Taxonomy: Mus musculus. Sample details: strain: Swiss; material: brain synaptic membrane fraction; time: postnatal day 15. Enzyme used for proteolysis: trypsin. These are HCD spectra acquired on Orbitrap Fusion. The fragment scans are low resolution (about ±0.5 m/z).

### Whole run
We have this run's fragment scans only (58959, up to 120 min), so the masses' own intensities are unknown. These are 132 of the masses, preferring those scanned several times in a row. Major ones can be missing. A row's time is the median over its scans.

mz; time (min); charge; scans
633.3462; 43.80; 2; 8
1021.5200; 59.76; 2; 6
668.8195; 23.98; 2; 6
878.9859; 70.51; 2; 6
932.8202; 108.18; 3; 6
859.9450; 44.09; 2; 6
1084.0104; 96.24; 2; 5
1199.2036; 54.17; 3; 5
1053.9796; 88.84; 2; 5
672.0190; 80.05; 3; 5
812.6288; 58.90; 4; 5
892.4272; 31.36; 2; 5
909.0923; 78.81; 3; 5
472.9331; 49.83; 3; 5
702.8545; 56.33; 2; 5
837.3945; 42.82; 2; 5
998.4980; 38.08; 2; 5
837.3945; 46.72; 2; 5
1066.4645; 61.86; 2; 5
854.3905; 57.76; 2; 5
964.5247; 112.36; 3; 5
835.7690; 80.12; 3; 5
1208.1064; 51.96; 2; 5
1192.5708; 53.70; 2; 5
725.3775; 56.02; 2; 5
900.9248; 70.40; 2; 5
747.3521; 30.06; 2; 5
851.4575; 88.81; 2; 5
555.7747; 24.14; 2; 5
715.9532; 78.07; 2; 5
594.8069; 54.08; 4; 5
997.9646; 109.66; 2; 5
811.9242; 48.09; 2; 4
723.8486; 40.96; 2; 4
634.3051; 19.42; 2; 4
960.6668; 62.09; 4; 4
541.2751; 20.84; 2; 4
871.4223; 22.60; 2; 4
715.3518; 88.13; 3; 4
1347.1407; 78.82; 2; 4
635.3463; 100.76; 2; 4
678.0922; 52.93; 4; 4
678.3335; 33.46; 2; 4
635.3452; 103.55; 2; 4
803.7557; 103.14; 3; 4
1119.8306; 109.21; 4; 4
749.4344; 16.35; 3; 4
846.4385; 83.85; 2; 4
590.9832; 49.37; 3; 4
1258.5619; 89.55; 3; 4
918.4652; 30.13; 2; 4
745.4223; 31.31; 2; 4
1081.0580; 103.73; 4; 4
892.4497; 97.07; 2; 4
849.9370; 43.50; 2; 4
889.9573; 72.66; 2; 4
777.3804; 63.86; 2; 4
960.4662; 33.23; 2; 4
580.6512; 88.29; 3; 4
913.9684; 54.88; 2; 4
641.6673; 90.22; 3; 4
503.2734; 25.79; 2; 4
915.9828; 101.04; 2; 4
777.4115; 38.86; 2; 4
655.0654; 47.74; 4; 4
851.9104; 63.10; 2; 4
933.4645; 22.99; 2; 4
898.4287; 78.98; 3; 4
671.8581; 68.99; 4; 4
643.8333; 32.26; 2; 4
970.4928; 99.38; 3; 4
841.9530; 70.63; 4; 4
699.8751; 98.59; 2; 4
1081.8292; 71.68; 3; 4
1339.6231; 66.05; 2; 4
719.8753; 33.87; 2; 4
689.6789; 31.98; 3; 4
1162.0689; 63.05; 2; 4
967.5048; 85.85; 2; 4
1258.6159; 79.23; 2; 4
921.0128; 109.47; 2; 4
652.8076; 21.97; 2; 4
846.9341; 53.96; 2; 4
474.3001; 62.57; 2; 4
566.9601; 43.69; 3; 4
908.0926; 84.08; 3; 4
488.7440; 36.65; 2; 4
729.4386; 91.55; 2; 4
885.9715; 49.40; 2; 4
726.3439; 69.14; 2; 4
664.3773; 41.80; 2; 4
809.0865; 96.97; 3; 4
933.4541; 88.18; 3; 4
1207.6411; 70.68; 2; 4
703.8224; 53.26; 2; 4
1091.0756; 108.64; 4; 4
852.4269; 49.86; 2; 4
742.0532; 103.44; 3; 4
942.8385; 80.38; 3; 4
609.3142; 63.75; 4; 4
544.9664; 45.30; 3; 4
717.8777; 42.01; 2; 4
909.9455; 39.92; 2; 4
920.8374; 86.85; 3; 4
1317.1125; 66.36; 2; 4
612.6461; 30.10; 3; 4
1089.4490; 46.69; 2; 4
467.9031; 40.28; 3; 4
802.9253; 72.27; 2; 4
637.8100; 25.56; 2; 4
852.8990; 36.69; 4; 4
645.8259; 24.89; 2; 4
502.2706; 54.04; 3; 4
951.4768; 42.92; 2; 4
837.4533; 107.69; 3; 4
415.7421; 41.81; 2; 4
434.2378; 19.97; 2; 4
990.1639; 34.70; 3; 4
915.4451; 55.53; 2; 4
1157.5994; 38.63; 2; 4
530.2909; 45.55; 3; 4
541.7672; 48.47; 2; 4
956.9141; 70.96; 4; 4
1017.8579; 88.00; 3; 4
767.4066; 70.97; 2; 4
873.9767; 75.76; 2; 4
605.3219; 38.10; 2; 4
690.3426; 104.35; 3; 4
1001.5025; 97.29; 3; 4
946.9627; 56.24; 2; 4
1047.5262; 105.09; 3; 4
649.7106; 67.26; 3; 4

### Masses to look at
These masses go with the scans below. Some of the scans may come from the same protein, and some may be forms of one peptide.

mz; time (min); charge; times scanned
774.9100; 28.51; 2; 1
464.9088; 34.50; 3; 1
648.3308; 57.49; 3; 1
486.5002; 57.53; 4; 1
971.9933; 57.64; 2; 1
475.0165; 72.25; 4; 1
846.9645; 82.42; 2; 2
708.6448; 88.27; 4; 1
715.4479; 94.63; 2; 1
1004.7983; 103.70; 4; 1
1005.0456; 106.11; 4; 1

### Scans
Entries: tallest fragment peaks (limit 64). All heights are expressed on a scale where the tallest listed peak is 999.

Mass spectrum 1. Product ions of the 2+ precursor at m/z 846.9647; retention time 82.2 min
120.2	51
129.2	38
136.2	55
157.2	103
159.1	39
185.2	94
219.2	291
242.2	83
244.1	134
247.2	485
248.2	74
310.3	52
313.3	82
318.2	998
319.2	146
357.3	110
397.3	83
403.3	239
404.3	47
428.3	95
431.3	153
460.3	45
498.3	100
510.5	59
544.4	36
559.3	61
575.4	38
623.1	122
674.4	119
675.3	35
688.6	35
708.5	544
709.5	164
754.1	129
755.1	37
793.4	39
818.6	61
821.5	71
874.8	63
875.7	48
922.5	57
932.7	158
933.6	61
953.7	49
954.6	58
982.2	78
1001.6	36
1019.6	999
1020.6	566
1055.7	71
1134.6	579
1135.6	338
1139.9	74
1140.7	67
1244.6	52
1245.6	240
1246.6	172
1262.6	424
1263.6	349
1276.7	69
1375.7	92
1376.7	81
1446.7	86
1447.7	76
Putative peptide: VFAIQDPTLPLTSYK
How sure: near certain, 99%
Protein: Phosphoinositide 3-kinase regulatory subunit 4 (Pik3r4, Q8VD65)
Annotation: 120.2 [imm. F] | 129.2 [y1-H2O] | 136.2 [imm. Y] | 219.2 [a2] | 247.2 [b2] | 310.3 [y2] | 318.2 [b3] | 397.3 [y3] | 403.3 [a4] | 431.3 [b4] | 498.3 [y4] | 510.5 [y9^2] | 559.3 [b5] | 674.4 [b6] | 675.3 [b6 isotope] | 688.6 [y12^2] | 708.5 [y6] | 709.5 [y6 isotope] | 821.5 [y7] | 922.5 [y8] | 1001.6 [y9-H2O] | 1019.6 [y9] | 1020.6 [y9 isotope] | 1134.6 [y10] | 1135.6 [y10 isotope] | 1244.6 [y11-H2O] | 1245.6 [y11-NH3] | 1246.6 [y11-NH3 isotope] | 1262.6 [y11] | 1263.6 [y11 isotope] | 1375.7 [y12] | 1376.7 [y12 isotope] | 1446.7 [y13] | 1447.7 [y13 isotope]

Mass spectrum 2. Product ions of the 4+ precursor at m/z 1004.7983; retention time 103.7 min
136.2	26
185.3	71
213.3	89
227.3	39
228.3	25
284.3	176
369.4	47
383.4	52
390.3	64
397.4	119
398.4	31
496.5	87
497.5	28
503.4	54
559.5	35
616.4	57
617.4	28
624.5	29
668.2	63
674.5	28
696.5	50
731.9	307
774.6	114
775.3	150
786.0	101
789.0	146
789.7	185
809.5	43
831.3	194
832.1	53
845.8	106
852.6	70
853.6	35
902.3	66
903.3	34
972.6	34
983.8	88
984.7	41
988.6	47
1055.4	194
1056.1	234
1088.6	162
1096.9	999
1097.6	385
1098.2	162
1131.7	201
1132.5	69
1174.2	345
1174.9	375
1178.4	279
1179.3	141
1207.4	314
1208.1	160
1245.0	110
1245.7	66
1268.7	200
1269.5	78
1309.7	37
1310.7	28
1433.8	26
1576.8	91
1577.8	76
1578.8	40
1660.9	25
Putative peptide: VLALVQEVPRNDVNIYPEYILPGIAHLAQDDATIVR at M+1
How sure: near certain, 99%
Protein: Phosphoinositide 3-kinase regulatory subunit 4 (Pik3r4, Q8VD65)
Annotation: 136.2 [imm. Y] | 185.3 [a2] | 213.3 [b2] | 284.3 [b3] | 397.4 [b4] | 398.4 [b4 isotope] | 496.5 [b5] | 497.5 [b5 isotope] | 559.5 [y5] | 624.5 [b6] | 668.2 [b12^2] | 674.5 [y6] | 774.6 [b14^2] | 786.0 [y21^3] | 789.0 [y15^2] | 789.7 [y7] | 831.3 [b15^2] | 845.8 [y16^2] | 852.6 [b8] | 853.6 [b8 isotope] | 902.3 [y17^2] | 983.8 [y18^2] | 988.6 [y9] | 1055.4 [y28^3] | 1088.6 [y29^3 or b10-NH3] | 1096.9 [y20^2] | 1098.2 [b19-H2O^2] | 1131.7 [y30^3] | 1174.2 [y31^3] | 1178.4 [y21^2] | 1207.4 [y32^3] | 1245.0 [y33^3] | 1268.7 [b22^2 or y34^3] | 1309.7 [y12] | 1310.7 [y12 isotope] | 1433.8 [b13] | 1576.8 [y15] | 1577.8 [y15 isotope] | 1660.9 [b15]

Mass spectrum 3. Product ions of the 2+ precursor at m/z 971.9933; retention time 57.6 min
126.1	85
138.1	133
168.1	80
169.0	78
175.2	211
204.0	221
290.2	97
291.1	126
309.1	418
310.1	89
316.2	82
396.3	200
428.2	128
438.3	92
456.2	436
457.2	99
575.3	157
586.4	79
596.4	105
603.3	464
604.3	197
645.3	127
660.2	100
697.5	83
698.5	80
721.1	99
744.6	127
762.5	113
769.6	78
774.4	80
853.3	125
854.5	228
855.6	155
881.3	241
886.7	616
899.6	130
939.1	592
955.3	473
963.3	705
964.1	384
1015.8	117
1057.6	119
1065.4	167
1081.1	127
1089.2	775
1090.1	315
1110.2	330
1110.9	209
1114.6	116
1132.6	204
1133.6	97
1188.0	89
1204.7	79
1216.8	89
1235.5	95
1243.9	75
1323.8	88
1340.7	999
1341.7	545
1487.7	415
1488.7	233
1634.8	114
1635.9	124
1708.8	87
Putative peptide: NGHFFPEQVLNKIEDR
How sure: near certain, 99%
Protein: Phosphoinositide 3-kinase regulatory subunit 4 (Pik3r4, Q8VD65)
Annotation: 175.2 [y1] | 290.2 [y2] | 291.1 [b3-H2O] | 309.1 [b3] | 428.2 [a4] | 438.3 [b4-H2O] | 456.2 [b4] | 457.2 [b4 isotope] | 575.3 [a5] | 586.4 [b5-NH3] | 603.3 [b5] | 604.3 [b5 isotope] | 660.2 [y5] | 744.6 [y12^2] | 774.4 [y6] | 886.7 [y14^2] | 963.3 [precursor-H2O^2] | 1114.6 [y9] | 1340.7 [y11] | 1341.7 [y11 isotope] | 1487.7 [y12] | 1488.7 [y12 isotope] | 1634.8 [y13]

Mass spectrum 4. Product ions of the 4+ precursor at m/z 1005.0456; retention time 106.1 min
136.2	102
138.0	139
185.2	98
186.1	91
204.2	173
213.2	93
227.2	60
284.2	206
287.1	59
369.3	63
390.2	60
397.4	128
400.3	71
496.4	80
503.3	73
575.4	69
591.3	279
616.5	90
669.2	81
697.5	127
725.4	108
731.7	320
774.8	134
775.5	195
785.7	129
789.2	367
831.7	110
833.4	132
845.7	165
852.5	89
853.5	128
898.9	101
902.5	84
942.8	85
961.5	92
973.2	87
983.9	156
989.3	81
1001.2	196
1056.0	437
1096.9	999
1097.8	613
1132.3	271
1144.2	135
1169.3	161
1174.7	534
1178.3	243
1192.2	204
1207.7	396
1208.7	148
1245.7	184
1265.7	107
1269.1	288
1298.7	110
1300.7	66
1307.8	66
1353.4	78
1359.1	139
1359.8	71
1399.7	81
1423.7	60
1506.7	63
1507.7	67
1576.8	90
Putative peptide: VLALVQEVPRN(+0.98)DVNIYPEYILPGIAHLAQDDATIVR at M+1
How sure: toss-up, 40%
Close rivals: VLALVQEVPRNDVN(+0.98)IYPEYILPGIAHLAQDDATIVR at M+1 (long shot, 35%); VLALVQ(+0.98)EVPRNDVNIYPEYILPGIAHLAQDDATIVR at M+1 (long shot, 10%); VLALVQEVPRNDVNIYPEYILPGIAHLAQ(+0.98)DDATIVR at M+1 (long shot, 5%)
Protein: Phosphoinositide 3-kinase regulatory subunit 4 (Pik3r4, Q8VD65)
Annotation (first sequence): 136.2 [imm. Y] | 185.2 [a2] | 213.2 [b2] | 284.2 [b3] | 397.4 [b4] | 496.4 [b5] | 725.4 [a7 or y20-H2O^3] | 731.7 [y20^3] | 789.2 [y7 or y15^2] | 831.7 [b15^2] | 845.7 [y16^2] | 852.5 [b8] | 961.5 [b17^2] | 983.9 [y18^2] | 1056.0 [y28^3] | 1096.9 [y20^2] | 1169.3 [y21-H2O^2] | 1174.7 [y31^3] | 1178.3 [y21^2] | 1207.7 [y32^3] | 1269.1 [b22^2] | 1307.8 [a12] | 1576.8 [y15]

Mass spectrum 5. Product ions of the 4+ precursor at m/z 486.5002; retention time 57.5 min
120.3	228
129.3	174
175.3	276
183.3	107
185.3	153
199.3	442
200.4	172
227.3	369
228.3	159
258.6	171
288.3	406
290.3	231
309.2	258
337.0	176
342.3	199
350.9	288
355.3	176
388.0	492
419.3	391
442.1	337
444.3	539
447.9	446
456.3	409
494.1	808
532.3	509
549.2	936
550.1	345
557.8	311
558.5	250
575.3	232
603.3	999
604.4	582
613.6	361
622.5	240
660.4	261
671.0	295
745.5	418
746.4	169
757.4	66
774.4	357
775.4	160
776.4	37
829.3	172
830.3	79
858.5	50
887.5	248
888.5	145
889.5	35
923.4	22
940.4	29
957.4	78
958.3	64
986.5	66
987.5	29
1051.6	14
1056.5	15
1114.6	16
The same neutral mass as scan 3, in a different charge state and at about the same time. The peaks in common include that scan's b3, b4, b5, y1, y2, y5, y6 and y9.
Putative peptide: NGHFFPEQVLNKIEDR
How sure: near certain, 99%
Protein: Phosphoinositide 3-kinase regulatory subunit 4 (Pik3r4, Q8VD65)
Annotation: 120.3 [imm. F] | 175.3 [y1] | 290.3 [y2] | 309.2 [b3] | 350.9 [b6^2] | 388.0 [y6^2] | 419.3 [y3] | 444.3 [y7^2] | 447.9 [y11^3] | 456.3 [b4] | 494.1 [y8^2] | 532.3 [y4] | 557.8 [y9^2] | 575.3 [a5] | 603.3 [b5] | 622.5 [y10^2] | 660.4 [y5] | 671.0 [y11^2] | 757.4 [y6-NH3] | 774.4 [y6] | 775.4 [y6 isotope] | 829.3 [b7] | 830.3 [b7 isotope] | 887.5 [y7] | 888.5 [y7 isotope] | 940.4 [b8-NH3] | 957.4 [b8] | 986.5 [y8] | 987.5 [y8 isotope] | 1056.5 [b9] | 1114.6 [y9]

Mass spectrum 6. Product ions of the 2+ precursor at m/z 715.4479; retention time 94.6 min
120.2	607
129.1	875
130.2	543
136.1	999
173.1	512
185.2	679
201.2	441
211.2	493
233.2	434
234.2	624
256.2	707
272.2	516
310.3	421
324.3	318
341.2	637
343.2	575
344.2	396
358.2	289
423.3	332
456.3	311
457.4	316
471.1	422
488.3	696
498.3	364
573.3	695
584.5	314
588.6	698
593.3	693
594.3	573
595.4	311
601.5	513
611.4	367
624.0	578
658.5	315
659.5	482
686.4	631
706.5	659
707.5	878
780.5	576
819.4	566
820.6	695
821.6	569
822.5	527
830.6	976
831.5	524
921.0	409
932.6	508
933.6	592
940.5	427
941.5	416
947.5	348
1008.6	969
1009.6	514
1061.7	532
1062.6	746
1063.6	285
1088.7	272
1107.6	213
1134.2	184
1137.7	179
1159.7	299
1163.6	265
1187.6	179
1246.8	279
Putative peptide: LAALELILHLAPR
How sure: near certain, 99%
Protein: Phosphoinositide 3-kinase regulatory subunit 4 (Pik3r4, Q8VD65)
Annotation: 185.2 [b2] | 256.2 [b3] | 272.2 [y2] | 343.2 [y3] | 456.3 [y4] | 498.3 [b5] | 593.3 [y5] | 611.4 [b6] | 932.6 [y8] | 1061.7 [y9]

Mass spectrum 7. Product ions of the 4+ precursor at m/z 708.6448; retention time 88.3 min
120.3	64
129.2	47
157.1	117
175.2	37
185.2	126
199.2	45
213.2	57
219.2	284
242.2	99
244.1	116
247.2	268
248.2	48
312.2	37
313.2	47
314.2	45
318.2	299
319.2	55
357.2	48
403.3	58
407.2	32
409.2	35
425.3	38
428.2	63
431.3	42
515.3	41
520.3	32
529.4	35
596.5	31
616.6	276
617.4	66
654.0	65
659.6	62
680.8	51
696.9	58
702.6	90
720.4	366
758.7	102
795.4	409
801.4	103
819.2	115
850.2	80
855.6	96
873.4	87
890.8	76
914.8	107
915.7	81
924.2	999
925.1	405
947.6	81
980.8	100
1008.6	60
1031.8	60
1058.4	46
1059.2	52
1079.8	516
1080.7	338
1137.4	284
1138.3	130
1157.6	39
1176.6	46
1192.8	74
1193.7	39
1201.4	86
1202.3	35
Compared with scan 1, this peptide measures about 1138.64 Da heavier. Shared peaks include that scan's b2, b3 and b4. Moved by the same mass, divided by the ion's charge: that scan's y9^2 to 1079.8 (y18^2 here).
Putative peptide: VFAIQDPTLPLTSYKQELEELKIR
How sure: near certain, 99%
Protein: Phosphoinositide 3-kinase regulatory subunit 4 (Pik3r4, Q8VD65)
Annotation: 120.3 [imm. F] | 157.1 [y1-H2O] | 175.2 [y1] | 219.2 [a2] | 247.2 [b2] | 318.2 [b3] | 403.3 [a4] | 431.3 [b4] | 515.3 [y8^2] | 529.4 [y4] | 616.6 [y15^3] | 720.4 [y18^3] | 758.7 [y19^3] | 801.4 [y20^3] | 819.2 [y13^2] | 855.6 [b8-NH3] | 924.2 [y15^2] | 980.8 [y16^2] | 1079.8 [y18^2] | 1137.4 [y19^2] | 1157.6 [y9] | 1201.4 [y20^2]

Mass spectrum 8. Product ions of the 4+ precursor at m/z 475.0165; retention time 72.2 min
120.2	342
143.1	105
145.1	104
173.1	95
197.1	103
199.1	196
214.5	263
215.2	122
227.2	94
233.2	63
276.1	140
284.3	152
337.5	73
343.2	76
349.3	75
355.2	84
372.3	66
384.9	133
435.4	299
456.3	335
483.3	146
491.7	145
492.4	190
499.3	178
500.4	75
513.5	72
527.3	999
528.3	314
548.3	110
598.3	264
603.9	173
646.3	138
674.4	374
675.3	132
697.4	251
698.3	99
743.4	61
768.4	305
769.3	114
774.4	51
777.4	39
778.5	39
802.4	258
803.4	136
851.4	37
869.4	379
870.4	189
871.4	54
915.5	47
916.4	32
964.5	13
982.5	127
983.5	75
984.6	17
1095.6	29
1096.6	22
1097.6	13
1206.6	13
Putative peptide: RWIAFQILTAVDQAHK
How sure: near certain, 99%
Protein: Phosphoinositide 3-kinase regulatory subunit 4 (Pik3r4, Q8VD65)
Annotation: 120.2 [imm. F] | 284.3 [y2] | 343.2 [b2] | 349.3 [y6^2] | 355.2 [y3] | 384.9 [y7^2] | 435.4 [y8^2] | 456.3 [b3] | 483.3 [y4] | 491.7 [y9^2] | 499.3 [a4] | 527.3 [b4] | 528.3 [b4 isotope] | 548.3 [y10^2] | 598.3 [y5] | 646.3 [a5] | 674.4 [b5] | 675.3 [b5 isotope] | 697.4 [y6] | 698.3 [y6 isotope] | 768.4 [y7] | 769.3 [y7 isotope] | 774.4 [a6] | 802.4 [b6] | 803.4 [b6 isotope] | 851.4 [y8-H2O] | 869.4 [y8] | 870.4 [y8 isotope] | 915.5 [b7] | 916.4 [b7 isotope] | 964.5 [y9-H2O] | 982.5 [y9] | 983.5 [y9 isotope] | 1095.6 [y10] | 1096.6 [y10 isotope]

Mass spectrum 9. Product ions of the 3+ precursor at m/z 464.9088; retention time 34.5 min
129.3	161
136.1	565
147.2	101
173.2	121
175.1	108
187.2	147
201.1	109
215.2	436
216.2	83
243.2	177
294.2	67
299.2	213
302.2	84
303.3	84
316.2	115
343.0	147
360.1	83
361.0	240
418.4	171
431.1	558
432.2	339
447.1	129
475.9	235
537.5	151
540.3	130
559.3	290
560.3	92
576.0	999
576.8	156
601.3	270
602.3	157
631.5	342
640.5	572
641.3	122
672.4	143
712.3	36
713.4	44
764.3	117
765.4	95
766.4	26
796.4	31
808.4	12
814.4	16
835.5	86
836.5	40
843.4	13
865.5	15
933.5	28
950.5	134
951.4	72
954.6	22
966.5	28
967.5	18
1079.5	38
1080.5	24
Putative peptide: LEAEDYLKQQR
How sure: near certain, 99%
Protein: Phosphoinositide 3-kinase regulatory subunit 4 (Pik3r4, Q8VD65)
Annotation: 136.1 [imm. Y] | 175.1 [y1] | 215.2 [a2] | 243.2 [b2] | 303.3 [y2] | 361.0 [b6^2] | 418.4 [y6^2] | 431.1 [y3] | 475.9 [y7^2] | 540.3 [y8^2] | 559.3 [y4] | 560.3 [y4 isotope] | 576.0 [y9^2] | 601.3 [b10-NH3^2 or b10-H2O^2] | 631.5 [y10-H2O^2] | 640.5 [y10^2] | 672.4 [y5] | 835.5 [y6] | 836.5 [y6 isotope] | 933.5 [y7-NH3] | 950.5 [y7] | 951.4 [y7 isotope] | 1079.5 [y8] | 1080.5 [y8 isotope]

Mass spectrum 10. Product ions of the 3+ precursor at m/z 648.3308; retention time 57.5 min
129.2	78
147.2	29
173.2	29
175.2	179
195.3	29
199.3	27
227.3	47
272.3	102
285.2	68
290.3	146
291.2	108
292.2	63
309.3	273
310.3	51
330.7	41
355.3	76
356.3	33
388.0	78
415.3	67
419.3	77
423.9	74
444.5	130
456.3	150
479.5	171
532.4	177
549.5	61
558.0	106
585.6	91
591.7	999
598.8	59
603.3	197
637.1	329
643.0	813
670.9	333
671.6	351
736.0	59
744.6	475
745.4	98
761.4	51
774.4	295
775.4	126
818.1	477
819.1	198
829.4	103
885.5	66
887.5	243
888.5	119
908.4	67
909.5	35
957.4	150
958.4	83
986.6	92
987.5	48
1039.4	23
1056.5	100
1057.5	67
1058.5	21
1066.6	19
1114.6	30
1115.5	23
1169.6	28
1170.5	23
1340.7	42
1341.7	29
The same neutral mass as scan 5, in a different charge state and at about the same time. Shared peaks include that scan's y6, y6^2, y7, y7^2, y8, y9, y9^2 and y11^2.
Putative peptide: NGHFFPEQVLNKIEDR
How sure: near certain, 99%
Protein: Phosphoinositide 3-kinase regulatory subunit 4 (Pik3r4, Q8VD65)
Annotation: 175.2 [y1] | 272.3 [y2-H2O] | 290.3 [y2] | 309.3 [b3] | 330.7 [y5^2] | 388.0 [y6^2] | 419.3 [y3] | 444.5 [y7^2] | 456.3 [b4] | 479.5 [b8^2] | 532.4 [y4] | 558.0 [y9^2] | 585.6 [b10^2 or y14-H2O^3] | 591.7 [y14^3] | 603.3 [b5] | 670.9 [y11^2] | 744.6 [y12^2] | 774.4 [y6] | 775.4 [y6 isotope] | 818.1 [y13^2] | 829.4 [b7] | 887.5 [y7] | 888.5 [y7 isotope] | 957.4 [b8] | 958.4 [b8 isotope] | 986.6 [y8] | 987.5 [y8 isotope] | 1056.5 [b9] | 1057.5 [b9 isotope] | 1114.6 [y9] | 1115.5 [y9 isotope] | 1169.6 [b10] | 1170.5 [b10 isotope] | 1340.7 [y11] | 1341.7 [y11 isotope]

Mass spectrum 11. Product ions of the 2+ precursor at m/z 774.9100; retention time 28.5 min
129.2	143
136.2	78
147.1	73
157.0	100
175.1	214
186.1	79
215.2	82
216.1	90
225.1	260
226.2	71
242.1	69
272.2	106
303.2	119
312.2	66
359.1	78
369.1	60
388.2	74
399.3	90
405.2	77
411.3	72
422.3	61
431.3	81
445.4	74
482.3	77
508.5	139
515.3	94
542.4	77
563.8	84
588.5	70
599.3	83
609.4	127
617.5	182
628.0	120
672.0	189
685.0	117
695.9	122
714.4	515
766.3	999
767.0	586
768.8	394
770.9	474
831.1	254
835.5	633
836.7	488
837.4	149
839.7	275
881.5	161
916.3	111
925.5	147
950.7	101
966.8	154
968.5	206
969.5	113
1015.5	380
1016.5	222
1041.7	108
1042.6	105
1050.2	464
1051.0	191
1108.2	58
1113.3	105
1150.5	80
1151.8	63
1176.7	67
Relative to scan 9, the neutral mass is about 156.10 Da heavier. Recurring here: scan 9's y1, y2, y3, y6 and y7. Moved by the same mass: that scan's b2 to 399.3 (b3 here).
Putative peptide: RLEAEDYLKQQR
How sure: near certain, 99%
Protein: Phosphoinositide 3-kinase regulatory subunit 4 (Pik3r4, Q8VD65)
Annotation: 129.2 [a1] | 136.2 [imm. Y] | 157.0 [y1-H2O] | 175.1 [y1] | 242.1 [a2] | 303.2 [y2] | 399.3 [b3] | 431.3 [y3] | 542.4 [y4-NH3] | 599.3 [b5] | 714.4 [b6] | 766.3 [precursor-H2O^2] | 835.5 [y6] | 950.7 [y7] | 1150.5 [y9]

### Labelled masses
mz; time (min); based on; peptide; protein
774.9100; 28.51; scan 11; RLEAEDYLKQQR; Pik3r4
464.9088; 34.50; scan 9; LEAEDYLKQQR; Pik3r4
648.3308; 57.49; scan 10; NGHFFPEQVLNKIEDR; Pik3r4
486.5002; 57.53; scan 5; NGHFFPEQVLNKIEDR; Pik3r4
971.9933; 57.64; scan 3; NGHFFPEQVLNKIEDR; Pik3r4
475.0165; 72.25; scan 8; RWIAFQILTAVDQAHK; Pik3r4
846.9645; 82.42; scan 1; VFAIQDPTLPLTSYK; Pik3r4
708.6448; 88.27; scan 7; VFAIQDPTLPLTSYKQELEELKIR; Pik3r4
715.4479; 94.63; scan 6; LAALELILHLAPR; Pik3r4
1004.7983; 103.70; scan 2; VLALVQEVPRNDVNIYPEYILPGIAHLAQDDATIVR at M+1; Pik3r4
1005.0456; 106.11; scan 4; VLALVQEVPRN(+0.98)DVNIYPEYILPGIAHLAQDDATIVR at M+1 (uncertain); Pik3r4

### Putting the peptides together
- Scans 1, 2, 3, 4, 5, 6, 7, 8, 9, 10 and 11: 8 peptides of Phosphoinositide 3-kinase regulatory subunit 4 (Pik3r4, Q8VD65). These scans cover residues 54-77, 126-141, 269-284, 301-312, 396-408 and 444-479 of its 1358 residues.